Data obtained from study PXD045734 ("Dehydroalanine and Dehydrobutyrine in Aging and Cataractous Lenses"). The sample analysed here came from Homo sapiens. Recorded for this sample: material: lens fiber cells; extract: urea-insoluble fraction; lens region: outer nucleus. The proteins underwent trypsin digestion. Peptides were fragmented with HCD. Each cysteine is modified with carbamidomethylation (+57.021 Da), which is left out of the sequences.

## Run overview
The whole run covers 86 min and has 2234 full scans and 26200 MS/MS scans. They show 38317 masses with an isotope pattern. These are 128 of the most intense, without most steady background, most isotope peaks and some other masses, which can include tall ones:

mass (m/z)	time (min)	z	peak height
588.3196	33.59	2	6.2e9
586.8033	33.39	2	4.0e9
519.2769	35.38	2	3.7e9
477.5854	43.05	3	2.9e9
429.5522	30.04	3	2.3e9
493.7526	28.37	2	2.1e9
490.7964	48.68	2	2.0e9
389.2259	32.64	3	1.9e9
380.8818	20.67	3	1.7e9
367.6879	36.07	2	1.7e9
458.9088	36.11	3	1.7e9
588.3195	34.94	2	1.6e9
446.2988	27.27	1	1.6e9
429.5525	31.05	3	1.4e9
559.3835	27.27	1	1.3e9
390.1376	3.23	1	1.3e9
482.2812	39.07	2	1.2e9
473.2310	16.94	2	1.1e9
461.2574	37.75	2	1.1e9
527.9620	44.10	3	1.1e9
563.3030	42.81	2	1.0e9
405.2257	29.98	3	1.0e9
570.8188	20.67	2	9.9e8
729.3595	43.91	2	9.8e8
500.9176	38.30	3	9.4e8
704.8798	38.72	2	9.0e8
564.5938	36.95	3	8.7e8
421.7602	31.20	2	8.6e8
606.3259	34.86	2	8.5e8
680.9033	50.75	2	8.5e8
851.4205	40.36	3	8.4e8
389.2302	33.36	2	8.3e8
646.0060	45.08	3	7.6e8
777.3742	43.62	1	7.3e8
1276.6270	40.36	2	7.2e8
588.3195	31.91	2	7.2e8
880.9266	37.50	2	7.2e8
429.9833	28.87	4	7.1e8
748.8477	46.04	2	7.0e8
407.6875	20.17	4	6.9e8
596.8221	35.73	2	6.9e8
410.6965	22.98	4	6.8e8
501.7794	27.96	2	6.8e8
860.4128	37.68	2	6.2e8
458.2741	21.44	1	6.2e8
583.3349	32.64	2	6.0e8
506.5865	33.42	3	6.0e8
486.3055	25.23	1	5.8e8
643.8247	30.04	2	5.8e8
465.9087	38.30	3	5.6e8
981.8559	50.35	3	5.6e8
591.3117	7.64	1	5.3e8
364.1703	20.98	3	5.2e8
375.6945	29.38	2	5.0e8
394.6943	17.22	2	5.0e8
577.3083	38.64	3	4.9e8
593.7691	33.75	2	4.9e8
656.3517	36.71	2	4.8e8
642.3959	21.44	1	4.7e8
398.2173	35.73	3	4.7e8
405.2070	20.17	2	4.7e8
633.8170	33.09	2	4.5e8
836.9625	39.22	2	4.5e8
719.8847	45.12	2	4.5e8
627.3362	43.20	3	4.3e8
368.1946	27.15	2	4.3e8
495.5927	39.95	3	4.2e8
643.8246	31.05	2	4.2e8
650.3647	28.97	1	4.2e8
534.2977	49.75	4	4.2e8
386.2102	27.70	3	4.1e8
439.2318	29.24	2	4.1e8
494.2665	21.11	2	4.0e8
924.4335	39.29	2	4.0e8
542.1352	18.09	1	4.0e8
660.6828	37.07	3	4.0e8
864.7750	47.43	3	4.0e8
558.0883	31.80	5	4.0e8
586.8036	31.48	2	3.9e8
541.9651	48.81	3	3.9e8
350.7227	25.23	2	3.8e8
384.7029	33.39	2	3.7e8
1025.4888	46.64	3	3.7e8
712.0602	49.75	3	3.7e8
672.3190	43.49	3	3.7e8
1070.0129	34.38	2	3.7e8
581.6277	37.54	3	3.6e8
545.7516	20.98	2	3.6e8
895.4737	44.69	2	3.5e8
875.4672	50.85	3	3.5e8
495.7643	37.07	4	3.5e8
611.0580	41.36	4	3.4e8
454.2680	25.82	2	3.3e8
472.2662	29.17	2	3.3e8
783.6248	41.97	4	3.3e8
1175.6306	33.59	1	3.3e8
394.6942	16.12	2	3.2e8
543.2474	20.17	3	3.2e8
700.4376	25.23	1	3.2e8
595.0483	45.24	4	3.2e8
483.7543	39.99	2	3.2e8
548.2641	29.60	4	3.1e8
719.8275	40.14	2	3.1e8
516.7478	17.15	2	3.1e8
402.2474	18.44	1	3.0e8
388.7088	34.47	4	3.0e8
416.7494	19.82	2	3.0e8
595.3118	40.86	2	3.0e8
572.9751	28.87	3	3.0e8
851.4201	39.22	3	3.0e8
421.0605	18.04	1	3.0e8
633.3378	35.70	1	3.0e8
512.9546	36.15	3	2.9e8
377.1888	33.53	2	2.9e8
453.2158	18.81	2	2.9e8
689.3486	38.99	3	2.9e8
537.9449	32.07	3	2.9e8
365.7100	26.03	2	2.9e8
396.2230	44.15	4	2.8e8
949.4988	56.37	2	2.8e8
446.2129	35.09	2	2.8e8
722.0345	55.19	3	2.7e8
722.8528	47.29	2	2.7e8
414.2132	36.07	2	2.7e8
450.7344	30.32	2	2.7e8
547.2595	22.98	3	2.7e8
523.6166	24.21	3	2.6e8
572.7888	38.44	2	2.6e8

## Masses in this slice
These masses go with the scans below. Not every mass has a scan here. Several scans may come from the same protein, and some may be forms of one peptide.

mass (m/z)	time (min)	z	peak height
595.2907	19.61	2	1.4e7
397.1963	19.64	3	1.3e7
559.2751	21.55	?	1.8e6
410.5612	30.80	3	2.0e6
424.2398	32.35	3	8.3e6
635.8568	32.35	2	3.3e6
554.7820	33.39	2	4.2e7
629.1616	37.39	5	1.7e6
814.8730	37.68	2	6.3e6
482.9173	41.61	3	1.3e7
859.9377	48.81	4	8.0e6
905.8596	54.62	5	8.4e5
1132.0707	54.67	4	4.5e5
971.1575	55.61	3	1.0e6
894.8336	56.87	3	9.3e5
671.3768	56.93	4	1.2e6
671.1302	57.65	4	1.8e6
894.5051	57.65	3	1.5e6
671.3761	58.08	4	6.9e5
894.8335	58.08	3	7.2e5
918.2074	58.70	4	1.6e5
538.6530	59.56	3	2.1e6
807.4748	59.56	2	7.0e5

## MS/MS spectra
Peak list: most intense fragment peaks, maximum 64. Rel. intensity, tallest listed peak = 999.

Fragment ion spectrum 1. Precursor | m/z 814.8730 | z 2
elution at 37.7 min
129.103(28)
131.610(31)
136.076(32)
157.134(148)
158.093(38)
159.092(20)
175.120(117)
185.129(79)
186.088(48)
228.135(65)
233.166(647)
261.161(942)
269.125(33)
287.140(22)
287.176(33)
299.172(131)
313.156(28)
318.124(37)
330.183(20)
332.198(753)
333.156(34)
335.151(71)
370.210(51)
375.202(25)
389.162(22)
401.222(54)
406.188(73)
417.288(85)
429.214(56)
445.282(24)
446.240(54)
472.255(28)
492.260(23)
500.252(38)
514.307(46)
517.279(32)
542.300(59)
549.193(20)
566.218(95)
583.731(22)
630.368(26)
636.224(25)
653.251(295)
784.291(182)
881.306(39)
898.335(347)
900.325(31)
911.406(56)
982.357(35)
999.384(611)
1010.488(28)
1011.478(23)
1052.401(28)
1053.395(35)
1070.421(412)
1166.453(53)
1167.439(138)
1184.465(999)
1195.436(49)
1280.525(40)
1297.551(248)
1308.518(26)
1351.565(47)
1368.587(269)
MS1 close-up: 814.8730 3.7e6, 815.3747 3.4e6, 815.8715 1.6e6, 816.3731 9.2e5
Assigned peaks: 175.120 -> y1 | 335.151 -> y2 | 406.188 -> y3 | 566.218 -> y4 | 653.251 -> y5 | 784.291 -> y6 | 898.335 -> y7 | 999.384 -> y8 | 1070.421 -> y9 | 1184.465 -> y10 | 1297.551 -> y11 | 1368.587 -> y12 | 261.161 -> b2 | 332.198 -> b3 | 445.282 -> b4 | 630.368 -> b6 | 158.093 -> y1-NH3 | 318.124 -> y2-NH3 | 389.162 -> y3-NH3 | 549.193 -> y4-NH3 | 636.224 -> y5-NH3 | 881.306 -> y7-NH3 | 982.357 -> y8-NH3 | 1053.395 -> y9-NH3 | 1166.453 -> y10-H2O | 1167.439 -> y10-NH3 | 583.731 -> y10-H2O^2+ | 1280.525 -> y11-NH3 | 1351.565 -> y12-NH3 | 542.300 -> b5-NH3 | 233.166 -> a2 | 417.288 -> a4 | 157.134 -> int(LA-CO) | 185.129 -> int(LA) | 186.088 -> int(NA) | 228.135 -> int(IN) | 299.172 -> int(AIN) | 370.210 -> int(AINA)
Hits:
  FLAINATNMSCACR: 0.99
Protein: Ceramide kinase (CERK, Q8TCT0)

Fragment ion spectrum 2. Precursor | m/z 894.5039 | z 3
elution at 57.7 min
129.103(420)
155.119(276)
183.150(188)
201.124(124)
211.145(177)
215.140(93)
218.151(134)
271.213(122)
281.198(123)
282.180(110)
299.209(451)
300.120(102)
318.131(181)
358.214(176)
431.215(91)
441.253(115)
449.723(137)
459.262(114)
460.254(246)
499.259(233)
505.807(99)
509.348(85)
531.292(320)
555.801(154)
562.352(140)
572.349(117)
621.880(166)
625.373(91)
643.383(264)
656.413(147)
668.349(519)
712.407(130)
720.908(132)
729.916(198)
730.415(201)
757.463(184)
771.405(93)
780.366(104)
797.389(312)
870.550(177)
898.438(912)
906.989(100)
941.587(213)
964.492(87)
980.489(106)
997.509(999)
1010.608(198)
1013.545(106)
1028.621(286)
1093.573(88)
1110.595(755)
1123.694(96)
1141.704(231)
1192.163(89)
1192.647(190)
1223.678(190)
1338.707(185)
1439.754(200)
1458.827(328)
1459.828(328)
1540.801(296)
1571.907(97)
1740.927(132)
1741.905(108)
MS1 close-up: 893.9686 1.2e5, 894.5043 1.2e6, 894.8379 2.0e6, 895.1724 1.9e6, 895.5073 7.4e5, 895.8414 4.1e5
Assigned peaks: 218.151 -> y2 | 460.254 -> y4 | 531.292 -> y5 | 668.349 -> y6 | 797.389 -> y7 | 898.438 -> y8 | 449.723 -> y8^2+ | 997.509 -> y9 | 499.259 -> y9^2+ | 1110.595 -> y10 | 555.801 -> y10^2+ | 1223.678 -> y11 | 1338.707 -> y12 | 1439.754 -> y13 | 1540.801 -> y14 | 1740.927 -> y16 | 1013.545 -> y19^2+ | 1192.163 -> y22^2+ | 299.209 -> b3 | 509.348 -> b5 | 656.413 -> b6 | 757.463 -> b7 | 870.550 -> b8 | 941.587 -> b9 | 1028.621 -> b10 | 1141.704 -> b11 | 621.880 -> b12^2+ | 1458.827 -> b14 | 729.916 -> b14^2+ | 1571.907 -> b15 | 129.103 -> y1-H2O | 201.124 -> y2-NH3 | 780.366 -> y7-NH3 | 980.489 -> y9-NH3 | 1093.573 -> y10-NH3 | 211.145 -> b2-NH3 | 281.198 -> b3-H2O | 282.180 -> b3-NH3 | 1010.608 -> b10-H2O | 505.807 -> b10-H2O^2+ | 1123.694 -> b11-H2O | 562.352 -> b11-H2O^2+ | 720.908 -> b14-H2O^2+ | 271.213 -> a3 | 215.140 -> int(TL) | 300.120 -> int(TTD-H2O) | 318.131 -> int(TTD) | 358.214 -> int(PLF) | 431.215 -> int(ITTD) | 459.262 -> int(PLFT) | 572.349 -> int(PLFTL) | 643.383 -> int(PLFTLA) | 730.415 -> b14^2+ M+1 | 1459.828 -> b14 M+1
Hits:
  KVAPLFTLASITTDIIVTEHANQAK: 0.99
Protein: Ceramide kinase (CERK, Q8TCT0)

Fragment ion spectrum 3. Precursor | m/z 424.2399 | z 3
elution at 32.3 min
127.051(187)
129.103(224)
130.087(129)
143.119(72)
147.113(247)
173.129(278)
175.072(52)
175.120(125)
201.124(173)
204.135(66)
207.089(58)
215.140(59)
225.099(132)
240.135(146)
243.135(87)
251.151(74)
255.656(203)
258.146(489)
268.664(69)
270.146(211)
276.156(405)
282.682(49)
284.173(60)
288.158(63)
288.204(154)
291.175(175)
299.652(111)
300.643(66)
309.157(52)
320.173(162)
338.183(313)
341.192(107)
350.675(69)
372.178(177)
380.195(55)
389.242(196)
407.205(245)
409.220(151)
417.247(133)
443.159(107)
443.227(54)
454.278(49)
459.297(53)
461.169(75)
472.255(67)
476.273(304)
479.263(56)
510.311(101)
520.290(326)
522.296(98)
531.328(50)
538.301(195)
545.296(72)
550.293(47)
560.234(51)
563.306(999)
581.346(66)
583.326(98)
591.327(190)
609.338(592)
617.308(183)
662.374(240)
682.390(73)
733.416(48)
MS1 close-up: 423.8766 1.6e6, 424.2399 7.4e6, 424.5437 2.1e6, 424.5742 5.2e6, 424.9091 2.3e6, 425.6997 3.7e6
Assigned peaks: 147.113 -> y1 | 276.156 -> y2 | 389.242 -> y3 | 476.273 -> y4 | 563.306 -> y5 | 662.374 -> y6 | 733.416 -> y7 | 201.124 -> b2 | 338.183 -> b3 | 538.301 -> b5 | 609.338 -> b6 | 129.103 -> y1-H2O | 130.087 -> y1-NH3 | 258.146 -> y2-H2O | 545.296 -> y5-H2O | 320.173 -> b3-H2O | 407.205 -> b4-H2O | 520.290 -> b5-H2O | 591.327 -> b6-H2O | 173.129 -> a2 | 581.346 -> a6 | 175.072 -> int(SS) | 207.089 -> int(HS-H2O) | 215.140 -> int(IQ(+0.98)-CO) | 225.099 -> int(HS) | 243.135 -> int(IQ(+0.98)) | 251.151 -> int(LH) | 270.146 -> int(SSI-H2O) | 288.158 -> int(SSI) | 409.220 -> int(HSIA)
Hits:
  SLHSIAVSSIQ(+0.98)K: 0.99
Protein: Gap junction alpha-8 protein (GJA8, P48165)

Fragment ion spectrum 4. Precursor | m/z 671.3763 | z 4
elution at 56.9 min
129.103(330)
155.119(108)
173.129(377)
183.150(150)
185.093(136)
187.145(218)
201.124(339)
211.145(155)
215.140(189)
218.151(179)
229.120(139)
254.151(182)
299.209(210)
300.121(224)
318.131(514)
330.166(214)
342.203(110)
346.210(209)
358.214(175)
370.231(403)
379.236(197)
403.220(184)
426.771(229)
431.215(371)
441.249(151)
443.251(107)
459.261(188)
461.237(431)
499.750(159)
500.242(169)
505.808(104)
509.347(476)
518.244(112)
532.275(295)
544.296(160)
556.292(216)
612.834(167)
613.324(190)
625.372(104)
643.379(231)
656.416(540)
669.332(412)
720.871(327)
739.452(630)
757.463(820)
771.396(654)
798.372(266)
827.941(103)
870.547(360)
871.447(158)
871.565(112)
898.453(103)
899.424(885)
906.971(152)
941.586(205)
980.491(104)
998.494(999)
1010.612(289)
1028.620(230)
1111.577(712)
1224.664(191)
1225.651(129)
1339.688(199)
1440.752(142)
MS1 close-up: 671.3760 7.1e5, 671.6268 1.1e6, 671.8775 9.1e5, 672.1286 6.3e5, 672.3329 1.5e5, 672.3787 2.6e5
Compared with scan 2, this peptide measures about 0.99 Da heavier. The peaks in common include that scan's b3, b5, b6, b7, b8, b9, b10 and y2. Moved by the same mass: scan 2's y4 to 461.237, y5 to 532.275, y6 to 669.332, y7 to 798.372, y8 to 899.424.
Assigned peaks: 218.151 -> y2 | 346.210 -> y3 | 461.237 -> y4 | 532.275 -> y5 | 669.332 -> y6 | 798.372 -> y7 | 899.424 -> y8 | 998.494 -> y9 | 499.750 -> y9^2+ | 1111.577 -> y10 | 556.292 -> y10^2+ | 1224.664 -> y11 | 612.834 -> y11^2+ | 1339.688 -> y12 | 720.871 -> y13^2+ | 771.396 -> y14^2+ | 827.941 -> y15^2+ | 871.447 -> y16^2+ | 906.971 -> y17^2+ | 299.209 -> b3 | 509.347 -> b5 | 656.416 -> b6 | 757.463 -> b7 | 379.236 -> b7^2+ | 870.547 -> b8 | 941.586 -> b9 | 1028.620 -> b10 | 129.103 -> y1-H2O | 201.124 -> y2-NH3 | 980.491 -> y9-H2O | 898.453 -> y17-NH3^2+ | 211.145 -> b2-NH3 | 739.452 -> b7-H2O | 370.231 -> b7-H2O^2+ | 426.771 -> b8-H2O^2+ | 1010.612 -> b10-H2O | 505.808 -> b10-H2O^2+ | 187.145 -> int(TL-CO) | 215.140 -> int(TL) | 229.120 -> int(DI) | 300.121 -> int(TTD-H2O) | 318.131 -> int(TTD) | 330.166 -> int(TDI) | 342.203 -> int(DII) | 358.214 -> int(PLF) | 403.220 -> int(SITT) | 431.215 -> int(ITTD) | 443.251 -> int(TDII) | 459.261 -> int(PLFT)
Hits:
  KVAPLFTLASITTDIIVTEHAN(+0.98)QAK: 0.90
  KVAPLFTLASITTDIIVTEHANQ(+0.98)AK: 0.05
Protein: Ceramide kinase (CERK, Q8TCT0)

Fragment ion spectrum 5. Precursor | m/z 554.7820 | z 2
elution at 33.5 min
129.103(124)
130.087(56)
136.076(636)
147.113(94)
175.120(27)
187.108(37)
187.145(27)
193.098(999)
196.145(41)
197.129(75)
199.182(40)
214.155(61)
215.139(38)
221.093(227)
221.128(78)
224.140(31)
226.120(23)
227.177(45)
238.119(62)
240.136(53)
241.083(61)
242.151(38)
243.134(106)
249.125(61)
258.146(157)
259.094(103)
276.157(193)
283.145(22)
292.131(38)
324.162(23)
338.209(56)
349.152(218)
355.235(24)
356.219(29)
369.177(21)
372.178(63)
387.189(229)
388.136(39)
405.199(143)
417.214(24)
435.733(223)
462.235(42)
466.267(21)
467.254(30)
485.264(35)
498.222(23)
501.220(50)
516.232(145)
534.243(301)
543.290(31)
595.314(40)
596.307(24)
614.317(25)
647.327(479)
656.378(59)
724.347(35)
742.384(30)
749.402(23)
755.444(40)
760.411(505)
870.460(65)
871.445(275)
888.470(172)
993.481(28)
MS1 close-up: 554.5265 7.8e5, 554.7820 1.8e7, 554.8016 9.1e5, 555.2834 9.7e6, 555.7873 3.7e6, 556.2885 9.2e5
Assigned peaks: 147.113 -> y1 | 276.157 -> y2 | 405.199 -> y3 | 534.243 -> y4 | 647.327 -> y5 | 760.411 -> y6 | 888.470 -> y7 | 221.093 -> b2 | 349.152 -> b3 | 462.235 -> b4 | 129.103 -> y1-H2O | 130.087 -> y1-NH3 | 258.146 -> y2-H2O | 387.189 -> y3-H2O | 516.232 -> y4-H2O | 870.460 -> y7-H2O | 871.445 -> y7-NH3 | 435.733 -> y7-H2O^2+ | 193.098 -> a2 | 199.182 -> int(LL-CO) | 214.155 -> int(QL-CO) | 215.139 -> int(LE-CO) | 227.177 -> int(LL) | 241.083 -> int(EE-H2O) | 242.151 -> int(QL) | 243.134 -> int(LE) | 259.094 -> int(EE) | 292.131 -> int(YQ) | 338.209 -> int(LLE-H2O) | 355.235 -> int(QLL) | 356.219 -> int(LLE) | 372.178 -> int(LEE) | 388.136 -> int(EEE) | 485.264 -> int(LLEE) | 501.220 -> int(LEEE) | 136.076 -> Y immonium
Hits:
  GYQLLEEEK: 0.99
Protein: Gap junction alpha-8 protein (GJA8, P48165)

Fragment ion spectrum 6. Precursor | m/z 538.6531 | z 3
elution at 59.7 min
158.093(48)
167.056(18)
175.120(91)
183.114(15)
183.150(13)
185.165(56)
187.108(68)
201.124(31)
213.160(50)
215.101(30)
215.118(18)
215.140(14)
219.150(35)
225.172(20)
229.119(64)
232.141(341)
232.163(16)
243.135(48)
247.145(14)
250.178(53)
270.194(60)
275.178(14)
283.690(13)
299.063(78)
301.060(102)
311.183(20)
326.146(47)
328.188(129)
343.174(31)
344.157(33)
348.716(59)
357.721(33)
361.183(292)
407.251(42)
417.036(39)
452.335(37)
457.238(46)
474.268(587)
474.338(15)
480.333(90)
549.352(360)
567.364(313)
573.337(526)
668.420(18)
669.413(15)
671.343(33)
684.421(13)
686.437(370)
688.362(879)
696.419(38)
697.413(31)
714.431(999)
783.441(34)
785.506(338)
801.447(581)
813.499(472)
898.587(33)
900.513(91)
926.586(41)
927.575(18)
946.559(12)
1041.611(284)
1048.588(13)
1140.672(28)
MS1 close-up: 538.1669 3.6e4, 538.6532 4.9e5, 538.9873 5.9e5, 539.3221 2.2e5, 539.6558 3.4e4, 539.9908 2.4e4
Assigned peaks: 175.120 -> y1 | 232.141 -> y2 | 361.183 -> y3 | 474.268 -> y4 | 573.337 -> y5 | 688.362 -> y6 | 801.447 -> y7 | 900.513 -> y8 | 270.194 -> b2 | 480.333 -> b4 | 567.364 -> b5 | 714.431 -> b6 | 357.721 -> b6^2+ | 813.499 -> b7 | 407.251 -> b7^2+ | 926.586 -> b8 | 1041.611 -> b9 | 1140.672 -> b10 | 158.093 -> y1-NH3 | 215.118 -> y2-NH3 | 343.174 -> y3-H2O | 344.157 -> y3-NH3 | 457.238 -> y4-NH3 | 671.343 -> y6-NH3 | 783.441 -> y7-H2O | 549.352 -> b5-H2O | 275.178 -> b5-H2O^2+ | 696.419 -> b6-H2O | 348.716 -> b6-H2O^2+ | 452.335 -> a4 | 686.437 -> a6 | 785.506 -> a7 | 898.587 -> a8 | 183.114 -> int(LS-H2O) | 185.165 -> int(VL-CO) | 187.108 -> int(DV-CO) | 201.124 -> int(LS) | 213.160 -> int(VL) | 215.101 -> int(DV) | 215.140 -> int(LE-CO) | 219.150 -> int(FV-CO) | 229.119 -> int(LD) | 243.135 -> int(LE) | 247.145 -> int(FV) | 328.188 -> int(VLD)
Hits:
  RLPLSFVLDVLEGR: 0.99
Protein: Bifunctional peptidase and (3S)-lysyl hydroxylase JMJD7 (JMJD7, P0C870) (or a close relative)

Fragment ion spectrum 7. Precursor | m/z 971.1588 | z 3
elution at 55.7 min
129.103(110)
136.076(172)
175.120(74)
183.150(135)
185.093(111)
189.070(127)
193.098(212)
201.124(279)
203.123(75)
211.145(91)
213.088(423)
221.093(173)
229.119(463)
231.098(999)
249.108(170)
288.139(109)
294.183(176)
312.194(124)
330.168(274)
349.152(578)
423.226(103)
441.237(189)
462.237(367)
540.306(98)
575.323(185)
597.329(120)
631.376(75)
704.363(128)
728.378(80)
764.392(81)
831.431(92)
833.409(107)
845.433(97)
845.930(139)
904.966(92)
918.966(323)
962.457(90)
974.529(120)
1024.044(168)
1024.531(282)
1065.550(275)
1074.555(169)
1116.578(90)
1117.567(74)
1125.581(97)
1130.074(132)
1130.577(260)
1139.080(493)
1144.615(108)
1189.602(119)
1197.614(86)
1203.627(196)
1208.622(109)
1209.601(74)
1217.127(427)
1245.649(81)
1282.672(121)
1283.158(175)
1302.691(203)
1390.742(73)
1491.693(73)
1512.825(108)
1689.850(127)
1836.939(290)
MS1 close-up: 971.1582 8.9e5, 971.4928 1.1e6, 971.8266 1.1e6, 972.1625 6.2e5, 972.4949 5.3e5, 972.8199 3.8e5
Against scan 5, the neutral mass is about 1802.91 Da heavier. The peaks in common include scan 5's b2, b3 and b4.
Assigned peaks: 249.108 -> y2 | 221.093 -> b2 | 349.152 -> b3 | 462.237 -> b4 | 575.323 -> b5 | 704.363 -> b6 | 833.409 -> b7 | 962.457 -> b8 | 1203.627 -> b10 | 1302.691 -> b11 | 1689.850 -> b14 | 845.433 -> b14^2+ | 1836.939 -> b15 | 918.966 -> b15^2+ | 1024.044 -> b17^2+ | 1074.555 -> b18^2+ | 1139.080 -> b19^2+ | 1217.127 -> b21^2+ | 231.098 -> y2-H2O | 330.168 -> y3-H2O | 1065.550 -> b18-H2O^2+ | 1130.074 -> b19-H2O^2+ | 1130.577 -> b19-NH3^2+ | 1208.622 -> b21-NH3^2+ | 193.098 -> a2 | 183.150 -> int(PL-CO) | 189.070 -> int(GM) | 201.124 -> int(EV-CO) | 211.145 -> int(PL) | 229.119 -> int(EV) | 288.139 -> int(VGM) | 294.183 -> int(PLT-H2O) | 312.194 -> int(PLT) | 441.237 -> int(PLTE) | 540.306 -> int(PLTEV) | 597.329 -> int(PLTEVG) | 136.076 -> Y immonium | 845.930 -> b14^2+ M+1
Hits:
  GYQLLEEEKIVSHYFPLTEVGMVET: 0.99
Protein: Gap junction alpha-8 protein (GJA8, P48165)

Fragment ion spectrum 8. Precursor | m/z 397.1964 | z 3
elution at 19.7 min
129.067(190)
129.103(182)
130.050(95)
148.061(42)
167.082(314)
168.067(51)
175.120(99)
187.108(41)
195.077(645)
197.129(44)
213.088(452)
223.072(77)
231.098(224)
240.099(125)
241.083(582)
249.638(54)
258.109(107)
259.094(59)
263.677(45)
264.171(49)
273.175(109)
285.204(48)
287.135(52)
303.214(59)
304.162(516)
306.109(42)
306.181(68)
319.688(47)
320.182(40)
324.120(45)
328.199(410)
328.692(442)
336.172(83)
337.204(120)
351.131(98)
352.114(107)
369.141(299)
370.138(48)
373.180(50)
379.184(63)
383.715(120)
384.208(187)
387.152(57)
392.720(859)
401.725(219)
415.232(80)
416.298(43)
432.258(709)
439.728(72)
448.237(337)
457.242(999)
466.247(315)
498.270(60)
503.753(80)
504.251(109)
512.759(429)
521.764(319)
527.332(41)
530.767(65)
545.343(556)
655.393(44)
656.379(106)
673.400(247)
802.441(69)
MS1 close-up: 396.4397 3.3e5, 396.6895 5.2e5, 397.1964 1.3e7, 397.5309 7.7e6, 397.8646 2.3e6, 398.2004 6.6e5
Assigned peaks: 175.120 -> y1 | 673.400 -> y4 | 337.204 -> y4^2+ | 802.441 -> y5 | 401.725 -> y5^2+ | 466.247 -> y6^2+ | 530.767 -> y7^2+ | 259.094 -> b2 | 655.393 -> y4-H2O | 656.379 -> y4-NH3 | 328.692 -> y4-NH3^2+ | 392.720 -> y5-H2O^2+ | 457.242 -> y6-H2O^2+ | 521.764 -> y7-H2O^2+ | 241.083 -> b2-H2O | 231.098 -> a2
Hits:
  EEEERWRR: 0.98
Protein: Formin-binding protein 4 (FNBP4, Q8N3X1)

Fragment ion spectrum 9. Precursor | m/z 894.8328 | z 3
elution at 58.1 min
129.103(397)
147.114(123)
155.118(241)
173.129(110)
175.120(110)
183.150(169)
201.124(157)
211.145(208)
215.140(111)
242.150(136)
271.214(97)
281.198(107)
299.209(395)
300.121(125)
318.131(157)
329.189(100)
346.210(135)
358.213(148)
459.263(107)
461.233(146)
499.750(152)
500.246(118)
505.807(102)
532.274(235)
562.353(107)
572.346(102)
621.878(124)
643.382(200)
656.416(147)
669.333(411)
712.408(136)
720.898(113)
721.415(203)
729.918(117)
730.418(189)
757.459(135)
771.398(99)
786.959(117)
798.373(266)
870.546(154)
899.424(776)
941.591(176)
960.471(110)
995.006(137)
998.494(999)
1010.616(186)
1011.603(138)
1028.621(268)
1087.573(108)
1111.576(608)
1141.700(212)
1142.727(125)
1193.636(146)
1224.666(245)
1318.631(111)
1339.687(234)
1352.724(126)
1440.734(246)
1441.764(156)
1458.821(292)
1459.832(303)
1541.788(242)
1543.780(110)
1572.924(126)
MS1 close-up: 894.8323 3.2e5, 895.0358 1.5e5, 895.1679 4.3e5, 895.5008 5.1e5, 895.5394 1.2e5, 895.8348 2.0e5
The same neutral mass as scan 4, at another charge. Shared peaks include that scan's y7, y8, y9, y9^2+, y10, y11, y12 and y14^2+.
Assigned peaks: 147.114 -> y1 | 346.210 -> y3 | 461.233 -> y4 | 532.274 -> y5 | 669.333 -> y6 | 798.373 -> y7 | 899.424 -> y8 | 998.494 -> y9 | 499.750 -> y9^2+ | 1111.576 -> y10 | 1224.666 -> y11 | 1339.687 -> y12 | 1440.734 -> y13 | 1541.788 -> y14 | 771.398 -> y14^2+ | 1087.573 -> y20^2+ | 299.209 -> b3 | 656.416 -> b6 | 757.459 -> b7 | 870.546 -> b8 | 941.591 -> b9 | 1028.621 -> b10 | 1141.700 -> b11 | 621.878 -> b12^2+ | 1458.821 -> b14 | 729.918 -> b14^2+ | 129.103 -> y1-H2O | 201.124 -> y2-NH3 | 211.145 -> b2-NH3 | 281.198 -> b3-H2O | 1010.616 -> b10-H2O | 505.807 -> b10-H2O^2+ | 562.353 -> b11-H2O^2+ | 271.214 -> a3 | 215.140 -> int(TL) | 300.121 -> int(TTD-H2O) | 318.131 -> int(TTD) | 358.213 -> int(PLF) | 459.263 -> int(PLFT) | 572.346 -> int(PLFTL) | 643.382 -> int(PLFTLA) | 730.418 -> b14^2+ M+1 | 1459.832 -> b14 M+1
Hits:
  KVAPLFTLASITTDIIVTEHAN(+0.98)QAK: 0.95
Protein: Ceramide kinase (CERK, Q8TCT0)

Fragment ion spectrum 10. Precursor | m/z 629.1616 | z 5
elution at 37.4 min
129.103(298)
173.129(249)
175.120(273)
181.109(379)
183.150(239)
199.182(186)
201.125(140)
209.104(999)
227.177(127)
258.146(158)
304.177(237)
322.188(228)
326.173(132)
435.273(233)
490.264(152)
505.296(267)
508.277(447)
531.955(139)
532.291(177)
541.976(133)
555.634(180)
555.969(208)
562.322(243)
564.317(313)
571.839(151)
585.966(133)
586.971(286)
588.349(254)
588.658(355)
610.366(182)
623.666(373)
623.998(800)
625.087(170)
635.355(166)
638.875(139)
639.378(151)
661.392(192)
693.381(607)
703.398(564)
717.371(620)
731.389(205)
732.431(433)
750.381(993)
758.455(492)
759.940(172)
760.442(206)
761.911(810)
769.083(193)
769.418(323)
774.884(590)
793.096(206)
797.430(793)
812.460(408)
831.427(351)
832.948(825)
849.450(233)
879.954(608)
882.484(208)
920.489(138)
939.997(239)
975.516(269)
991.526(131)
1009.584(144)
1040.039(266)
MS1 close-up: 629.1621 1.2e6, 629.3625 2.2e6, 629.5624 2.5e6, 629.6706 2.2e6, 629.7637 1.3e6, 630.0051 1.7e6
Assigned peaks: 562.322 -> y5 | 661.392 -> y6 | 732.431 -> y7 | 812.460 -> y15^2+ | 541.976 -> y15^3+ | 1009.584 -> b9 | 505.296 -> b9^2+ | 610.366 -> b11^2+ | 638.875 -> b12^2+ | 703.398 -> b13^2+ | 759.940 -> b14^2+ | 129.103 -> y1-H2O | 258.146 -> y2-NH3 | 326.173 -> int(PVE) | 639.378 -> b12^2+ M+1 | 760.442 -> b14^2+ M+1
Hits:
  SALKRPVEQPLGEIPEKSLHSIAVSSIQK: 0.90
Protein: Gap junction alpha-8 protein (GJA8, P48165)
Likely interfering peptide: HALLEADVAAHQDRIDGITIQAR, 4+, precursor 629.09. Ions: 175.120 -> y1 | 209.104 -> b2 | 322.188 -> b3 | 435.273 -> b4 | 564.317 -> b5 | 588.349 -> y5 | 635.355 -> b6 | 750.381 -> b7 | 758.455 -> y7 | 849.450 -> b8 | 920.489 -> b9 | 991.526 -> b10

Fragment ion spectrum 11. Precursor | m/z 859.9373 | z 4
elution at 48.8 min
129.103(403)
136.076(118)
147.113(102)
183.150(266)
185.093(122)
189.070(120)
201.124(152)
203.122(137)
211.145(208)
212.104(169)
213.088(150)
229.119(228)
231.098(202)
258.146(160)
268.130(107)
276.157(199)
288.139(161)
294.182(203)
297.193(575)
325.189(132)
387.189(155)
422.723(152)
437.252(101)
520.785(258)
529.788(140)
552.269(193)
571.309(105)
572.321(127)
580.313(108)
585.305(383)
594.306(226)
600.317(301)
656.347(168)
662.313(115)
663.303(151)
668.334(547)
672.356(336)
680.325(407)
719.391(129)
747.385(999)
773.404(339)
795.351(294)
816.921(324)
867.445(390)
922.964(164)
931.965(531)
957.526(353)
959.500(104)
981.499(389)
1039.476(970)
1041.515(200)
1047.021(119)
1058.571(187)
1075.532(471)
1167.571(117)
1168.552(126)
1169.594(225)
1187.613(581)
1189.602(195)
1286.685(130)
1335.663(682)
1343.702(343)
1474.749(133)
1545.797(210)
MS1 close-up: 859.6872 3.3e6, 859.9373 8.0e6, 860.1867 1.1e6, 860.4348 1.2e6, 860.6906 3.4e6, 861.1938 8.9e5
Assigned peaks: 147.113 -> y1 | 276.157 -> y2 | 552.269 -> y4 | 680.325 -> y5 | 795.351 -> y6 | 1039.476 -> y8 | 1167.571 -> y9 | 1335.663 -> y11 | 668.334 -> y11^2+ | 1545.797 -> y13 | 773.404 -> y13^2+ | 816.921 -> y14^2+ | 867.445 -> y15^2+ | 931.965 -> y16^2+ | 981.499 -> y17^2+ | 1047.021 -> y18^2+ | 1075.532 -> y19^2+ | 437.252 -> b4 | 600.317 -> b5 | 747.385 -> b6 | 422.723 -> b7^2+ | 957.526 -> b8 | 1058.571 -> b9 | 529.788 -> b9^2+ | 1187.613 -> b10 | 594.306 -> b10^2+ | 1286.685 -> b11 | 1343.702 -> b12 | 672.356 -> b12^2+ | 1474.749 -> b13 | 129.103 -> y1-H2O | 258.146 -> y2-H2O | 387.189 -> y3-H2O | 662.313 -> y5-H2O | 663.303 -> y5-NH3 | 922.964 -> y16-H2O^2+ | 520.785 -> b9-H2O^2+ | 1169.594 -> b10-H2O | 585.305 -> b10-H2O^2+ | 572.321 -> a5 | 719.391 -> a6 | 183.150 -> int(PL-CO) | 185.093 -> int(SP) | 189.070 -> int(GM) | 201.124 -> int(EV-CO) | 211.145 -> int(PL) | 213.088 -> int(TE-H2O) | 229.119 -> int(EV) | 231.098 -> int(TE) | 288.139 -> int(VGM) | 297.193 -> int(PAK) | 656.347 -> int(PAKPFN(+0.98)) | 136.076 -> Y immonium
Hits:
  IVSHYFPLTEVGMVETSPLPAKPFN(+0.98)QFEEK selected as M+1: 0.90
Protein: Gap junction alpha-8 protein (GJA8, P48165)

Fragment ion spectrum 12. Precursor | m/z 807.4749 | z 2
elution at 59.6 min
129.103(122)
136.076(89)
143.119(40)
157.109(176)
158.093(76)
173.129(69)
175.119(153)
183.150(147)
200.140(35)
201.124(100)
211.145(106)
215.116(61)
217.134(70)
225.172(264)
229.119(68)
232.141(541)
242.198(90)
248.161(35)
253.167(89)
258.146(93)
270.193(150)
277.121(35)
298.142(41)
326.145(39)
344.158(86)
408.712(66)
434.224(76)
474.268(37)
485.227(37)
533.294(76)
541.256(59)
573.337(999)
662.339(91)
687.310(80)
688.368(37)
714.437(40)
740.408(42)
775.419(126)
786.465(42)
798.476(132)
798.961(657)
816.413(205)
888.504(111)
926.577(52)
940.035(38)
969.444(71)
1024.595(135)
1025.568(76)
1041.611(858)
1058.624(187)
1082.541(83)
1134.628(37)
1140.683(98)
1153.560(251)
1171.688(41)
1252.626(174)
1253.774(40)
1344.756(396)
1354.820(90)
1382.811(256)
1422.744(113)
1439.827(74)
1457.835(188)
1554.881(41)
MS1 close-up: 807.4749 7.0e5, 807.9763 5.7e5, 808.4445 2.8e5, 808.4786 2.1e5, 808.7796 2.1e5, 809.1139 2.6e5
Same neutral mass as scan 6, in a different charge state and at about the same time. Recurring here: scan 6's b8, b9, b10, y1, y2, y4, y5 and y6.
Assigned peaks: 175.119 -> y1 | 232.141 -> y2 | 474.268 -> y4 | 573.337 -> y5 | 688.368 -> y6 | 1134.628 -> y10 | 1344.756 -> y12 | 1457.835 -> y13 | 270.193 -> b2 | 714.437 -> b6 | 926.577 -> b8 | 1041.611 -> b9 | 1140.683 -> b10 | 1253.774 -> b11 | 1382.811 -> b12 | 1439.827 -> b13 | 157.109 -> y1-H2O | 158.093 -> y1-NH3 | 215.116 -> y2-NH3 | 344.158 -> y3-NH3 | 253.167 -> b2-NH3 | 1024.595 -> b9-NH3 | 242.198 -> a2 | 1354.820 -> a12 | 798.476 -> parent-H2O^2+ | 798.961 -> parent-NH3^2+ | 173.129 -> int(LS-CO) | 183.150 -> int(LP-CO) | 201.124 -> int(LS) | 211.145 -> int(LP) | 229.119 -> int(LD)
Hits:
  RLPLSFVLDVLEGR: 0.99
Protein: Bifunctional peptidase and (3S)-lysyl hydroxylase JMJD7 (JMJD7, P0C870) (or a close relative)

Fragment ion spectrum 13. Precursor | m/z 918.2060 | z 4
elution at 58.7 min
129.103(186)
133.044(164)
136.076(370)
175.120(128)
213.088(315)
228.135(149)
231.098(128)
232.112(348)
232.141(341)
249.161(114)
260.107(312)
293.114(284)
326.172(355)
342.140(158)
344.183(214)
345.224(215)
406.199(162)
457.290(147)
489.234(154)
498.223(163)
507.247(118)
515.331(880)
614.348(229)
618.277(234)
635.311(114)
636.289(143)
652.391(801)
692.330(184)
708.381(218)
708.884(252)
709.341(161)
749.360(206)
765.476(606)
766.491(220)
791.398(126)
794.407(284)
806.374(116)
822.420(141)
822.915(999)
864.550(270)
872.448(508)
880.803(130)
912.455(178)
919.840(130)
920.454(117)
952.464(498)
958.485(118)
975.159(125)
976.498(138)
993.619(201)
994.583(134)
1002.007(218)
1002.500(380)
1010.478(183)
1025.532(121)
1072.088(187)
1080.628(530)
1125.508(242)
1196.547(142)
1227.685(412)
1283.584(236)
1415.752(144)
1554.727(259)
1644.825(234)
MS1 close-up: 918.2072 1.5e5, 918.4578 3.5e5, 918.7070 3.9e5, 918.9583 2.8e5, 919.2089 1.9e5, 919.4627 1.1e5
Assigned peaks: 175.120 -> y1 | 232.141 -> y2 | 345.224 -> y3 | 515.331 -> y5 | 652.391 -> y6 | 765.476 -> y7 | 864.550 -> y8 | 1080.628 -> y10 | 1227.685 -> y11 | 614.348 -> y11^2+ | 1415.752 -> y13 | 708.381 -> y13^2+ | 794.407 -> y15^2+ | 1644.825 -> y16 | 822.915 -> y16^2+ | 872.448 -> y17^2+ | 952.464 -> y18^2+ | 635.311 -> y18^3+ | 1002.007 -> y19^2+ | 231.098 -> b2 | 344.183 -> b3 | 507.247 -> b4 | 636.289 -> b5 | 976.498 -> b8 | 1554.727 -> b13 | 213.088 -> b2-H2O | 326.172 -> b3-H2O | 489.234 -> b4-H2O | 618.277 -> b5-H2O | 958.485 -> b8-H2O | 228.135 -> int(IN) | 232.112 -> int(VC-CO) | 260.107 -> int(VC) | 293.114 -> int(YE) | 406.199 -> int(LYE) | 133.044 -> C(cam) immonium | 136.076 -> Y immonium | 708.884 -> y13^2+ M+1 | 1002.500 -> y19^2+ M+1
Hits:
  ETLYEINIDKYDGIVCVGGDGMFSEVLHGLIGR: 0.99
Protein: Ceramide kinase (CERK, Q8TCT0)

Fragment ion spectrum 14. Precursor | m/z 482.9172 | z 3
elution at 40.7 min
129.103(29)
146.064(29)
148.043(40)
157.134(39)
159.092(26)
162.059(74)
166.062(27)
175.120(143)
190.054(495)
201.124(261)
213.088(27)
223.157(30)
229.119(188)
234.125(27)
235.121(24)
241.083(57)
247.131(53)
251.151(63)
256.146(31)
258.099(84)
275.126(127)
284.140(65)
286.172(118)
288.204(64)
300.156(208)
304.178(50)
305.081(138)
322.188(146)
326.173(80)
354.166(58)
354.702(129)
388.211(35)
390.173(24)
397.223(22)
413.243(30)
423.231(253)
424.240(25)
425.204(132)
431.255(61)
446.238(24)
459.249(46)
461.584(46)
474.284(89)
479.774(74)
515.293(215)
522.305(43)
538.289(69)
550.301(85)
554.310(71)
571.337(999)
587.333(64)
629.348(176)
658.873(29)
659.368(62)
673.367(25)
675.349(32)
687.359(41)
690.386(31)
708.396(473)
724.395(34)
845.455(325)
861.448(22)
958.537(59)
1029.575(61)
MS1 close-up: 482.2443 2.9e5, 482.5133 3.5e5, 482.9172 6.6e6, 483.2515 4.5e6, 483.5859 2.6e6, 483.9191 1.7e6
Assigned peaks: 175.120 -> y1 | 288.204 -> y2 | 474.284 -> y3 | 571.337 -> y4 | 286.172 -> y4^2+ | 708.396 -> y5 | 354.702 -> y5^2+ | 845.455 -> y6 | 423.231 -> y6^2+ | 958.537 -> y7 | 479.774 -> y7^2+ | 1029.575 -> y8 | 515.293 -> y8^2+ | 629.348 -> y10^2+ | 190.054 -> b1 | 305.081 -> b2 | 554.310 -> y4-NH3 | 241.083 -> b2-CH4SO | 354.166 -> b3-CH4SO | 425.204 -> b4-CH4SO | 538.289 -> b5-CH4SO | 675.349 -> b6-CH4SO | 162.059 -> a1 | 390.173 -> a3 | 461.584 -> parent-CH4SO^3+ | 201.124 -> int(DI-CO) | 223.157 -> int(IH-CO) | 229.119 -> int(DI) | 235.121 -> int(HP) | 247.131 -> int(HH-CO) | 251.151 -> int(IH) | 256.146 -> int(PW-CO) | 275.126 -> int(HH) | 284.140 -> int(PW) | 300.156 -> int(DIA) | 322.188 -> int(AIH) | 388.211 -> int(IHH) | 397.223 -> int(PWI) | 413.243 -> int(DIAI) | 459.249 -> int(AIHH) | 159.092 -> W immonium
Hits:
  (+42.01)-M(+15.99)DIAIHHPWIR: 0.99
Protein: Alpha-crystallin B chain (CRYAB, P02511)

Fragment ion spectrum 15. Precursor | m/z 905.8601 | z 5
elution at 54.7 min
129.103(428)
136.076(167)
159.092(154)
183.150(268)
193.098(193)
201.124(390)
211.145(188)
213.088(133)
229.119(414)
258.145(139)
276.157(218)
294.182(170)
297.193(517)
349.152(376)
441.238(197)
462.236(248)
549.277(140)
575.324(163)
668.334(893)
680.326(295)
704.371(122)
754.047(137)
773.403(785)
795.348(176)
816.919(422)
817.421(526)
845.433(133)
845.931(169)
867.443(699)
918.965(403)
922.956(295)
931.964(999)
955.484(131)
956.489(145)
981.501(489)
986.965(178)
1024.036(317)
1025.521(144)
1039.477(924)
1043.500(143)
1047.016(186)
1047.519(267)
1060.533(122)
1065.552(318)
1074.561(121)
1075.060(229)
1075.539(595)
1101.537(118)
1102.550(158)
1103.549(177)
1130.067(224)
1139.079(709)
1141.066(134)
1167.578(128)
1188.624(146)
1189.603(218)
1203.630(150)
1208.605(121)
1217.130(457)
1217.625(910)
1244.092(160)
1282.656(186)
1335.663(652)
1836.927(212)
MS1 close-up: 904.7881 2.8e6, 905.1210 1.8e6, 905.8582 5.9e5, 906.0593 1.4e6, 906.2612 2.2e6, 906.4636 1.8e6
Compared with scan 7, the neutral mass is about 1613.81 Da heavier. Shared peaks include scan 7's b10, b14^2+, b15, b15^2+, b17^2+, b18^2+, b19^2+ and b21^2+.
Assigned peaks: 276.157 -> y2 | 680.326 -> y5 | 795.348 -> y6 | 1039.477 -> y8 | 1167.578 -> y9 | 1335.663 -> y11 | 668.334 -> y11^2+ | 773.403 -> y13^2+ | 816.919 -> y14^2+ | 867.443 -> y15^2+ | 931.964 -> y16^2+ | 981.501 -> y17^2+ | 1047.016 -> y18^2+ | 1075.539 -> y19^2+ | 349.152 -> b3 | 462.236 -> b4 | 575.324 -> b5 | 704.371 -> b6 | 1203.630 -> b10 | 845.433 -> b14^2+ | 1836.927 -> b15 | 918.965 -> b15^2+ | 1024.036 -> b17^2+ | 1074.561 -> b18^2+ | 1139.079 -> b19^2+ | 1188.624 -> b20^2+ | 1217.130 -> b21^2+ | 1282.656 -> b22^2+ | 129.103 -> y1-H2O | 258.145 -> y2-H2O | 922.956 -> y16-H2O^2+ | 1065.552 -> b18-H2O^2+ | 1130.067 -> b19-H2O^2+ | 1208.605 -> b21-NH3^2+ | 193.098 -> a2 | 183.150 -> int(PL-CO) | 201.124 -> int(EV-CO) | 211.145 -> int(PL) | 229.119 -> int(EV) | 297.193 -> int(PAK) | 441.238 -> int(PLTE) | 136.076 -> Y immonium | 817.421 -> y14^2+ M+1 | 845.931 -> b14^2+ M+1 | 1047.519 -> y18^2+ M+1 | 1075.060 -> b18^2+ M+1 | 1217.625 -> b21^2+ M+1
Hits:
  GYQLLEEEKIVSHYFPLTEVGMVETSPLPAKPFN(+0.98)QFEEK: 0.95
Protein: Gap junction alpha-8 protein (GJA8, P48165)

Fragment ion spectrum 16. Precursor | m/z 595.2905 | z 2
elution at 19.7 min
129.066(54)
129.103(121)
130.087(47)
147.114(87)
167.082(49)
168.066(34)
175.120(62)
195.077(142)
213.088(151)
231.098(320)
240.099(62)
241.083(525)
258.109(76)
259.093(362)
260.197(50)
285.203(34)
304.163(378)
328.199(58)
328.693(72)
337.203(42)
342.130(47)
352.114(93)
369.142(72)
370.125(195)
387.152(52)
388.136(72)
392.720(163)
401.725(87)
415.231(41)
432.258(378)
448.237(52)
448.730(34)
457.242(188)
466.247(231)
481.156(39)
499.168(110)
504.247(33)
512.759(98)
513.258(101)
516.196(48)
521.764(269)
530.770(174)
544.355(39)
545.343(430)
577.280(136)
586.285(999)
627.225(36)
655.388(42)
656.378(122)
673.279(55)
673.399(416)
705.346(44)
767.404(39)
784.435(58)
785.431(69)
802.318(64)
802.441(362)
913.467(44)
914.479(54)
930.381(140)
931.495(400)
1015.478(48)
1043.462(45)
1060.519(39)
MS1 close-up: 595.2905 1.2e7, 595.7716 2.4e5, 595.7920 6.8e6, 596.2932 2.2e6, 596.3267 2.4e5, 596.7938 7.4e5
Same neutral mass as scan 8, in a different charge state and at about the same time. Recurring here: scan 8's b2, y1, y4, y4^2+, y5, y5^2+, y6^2+ and y7^2+.
Assigned peaks: 175.120 -> y1 | 673.399 -> y4 | 337.203 -> y4^2+ | 802.441 -> y5 | 401.725 -> y5^2+ | 931.495 -> y6 | 466.247 -> y6^2+ | 1060.519 -> y7 | 530.770 -> y7^2+ | 259.093 -> b2 | 388.136 -> b3 | 673.279 -> b5 | 1015.478 -> b7 | 655.388 -> y4-H2O | 656.378 -> y4-NH3 | 328.693 -> y4-NH3^2+ | 784.435 -> y5-H2O | 785.431 -> y5-NH3 | 392.720 -> y5-H2O^2+ | 913.467 -> y6-H2O | 457.242 -> y6-H2O^2+ | 521.764 -> y7-H2O^2+ | 241.083 -> b2-H2O | 370.125 -> b3-H2O | 499.168 -> b4-H2O | 231.098 -> a2 | 586.285 -> parent-H2O^2+
Hits:
  EEEERWRR: 0.98
Protein: Formin-binding protein 4 (FNBP4, Q8N3X1)

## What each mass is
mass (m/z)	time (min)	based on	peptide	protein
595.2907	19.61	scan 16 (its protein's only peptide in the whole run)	EEEERWRR	FNBP4 (rests on one peptide)
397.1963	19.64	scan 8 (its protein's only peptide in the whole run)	EEEERWRR	FNBP4 (rests on one peptide)
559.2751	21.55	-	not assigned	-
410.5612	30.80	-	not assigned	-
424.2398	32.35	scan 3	SLHSIAVSSIQ(+0.98)K	GJA8
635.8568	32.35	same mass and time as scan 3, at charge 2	SLHSIAVSSIQ(+0.98)K	GJA8
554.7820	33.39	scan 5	GYQLLEEEK	GJA8
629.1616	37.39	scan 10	SALKRPVEQPLGEIPEKSLHSIAVSSIQK	GJA8
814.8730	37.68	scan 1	FLAINATNMSCACR	CERK
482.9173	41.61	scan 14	(+42.01)-M(+15.99)DIAIHHPWIR	CRYAB
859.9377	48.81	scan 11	IVSHYFPLTEVGMVETSPLPAKPFN(+0.98)QFEEK selected as M+1	GJA8
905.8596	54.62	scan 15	GYQLLEEEKIVSHYFPLTEVGMVETSPLPAKPFN(+0.98)QFEEK	GJA8
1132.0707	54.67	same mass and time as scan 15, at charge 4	GYQLLEEEKIVSHYFPLTEVGMVETSPLPAKPFN(+0.98)QFEEK	GJA8
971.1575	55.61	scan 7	GYQLLEEEKIVSHYFPLTEVGMVET	GJA8
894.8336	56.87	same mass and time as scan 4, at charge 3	KVAPLFTLASITTDIIVTEHAN(+0.98)QAK (site uncertain)	CERK
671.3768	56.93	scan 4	KVAPLFTLASITTDIIVTEHAN(+0.98)QAK (site uncertain)	CERK
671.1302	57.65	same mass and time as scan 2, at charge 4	KVAPLFTLASITTDIIVTEHANQAK	CERK
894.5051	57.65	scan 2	KVAPLFTLASITTDIIVTEHANQAK	CERK
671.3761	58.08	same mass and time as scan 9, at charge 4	KVAPLFTLASITTDIIVTEHAN(+0.98)QAK	CERK
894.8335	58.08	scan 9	KVAPLFTLASITTDIIVTEHAN(+0.98)QAK	CERK
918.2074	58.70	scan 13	ETLYEINIDKYDGIVCVGGDGMFSEVLHGLIGR	CERK
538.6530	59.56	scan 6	RLPLSFVLDVLEGR	JMJD7 (or a close relative)
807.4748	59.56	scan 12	RLPLSFVLDVLEGR	JMJD7 (or a close relative)

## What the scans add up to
- Scans 1, 2, 4, 9 and 13: 3 peptides of Ceramide kinase (CERK, Q8TCT0). These scans cover residues 153-210 and 388-401 of its 537 residues.
- Scans 3, 5, 7, 10, 11 and 15: 6 peptides of Gap junction alpha-8 protein (GJA8, P48165). These scans cover residues 234-262 and 265-303 of its 433 residues.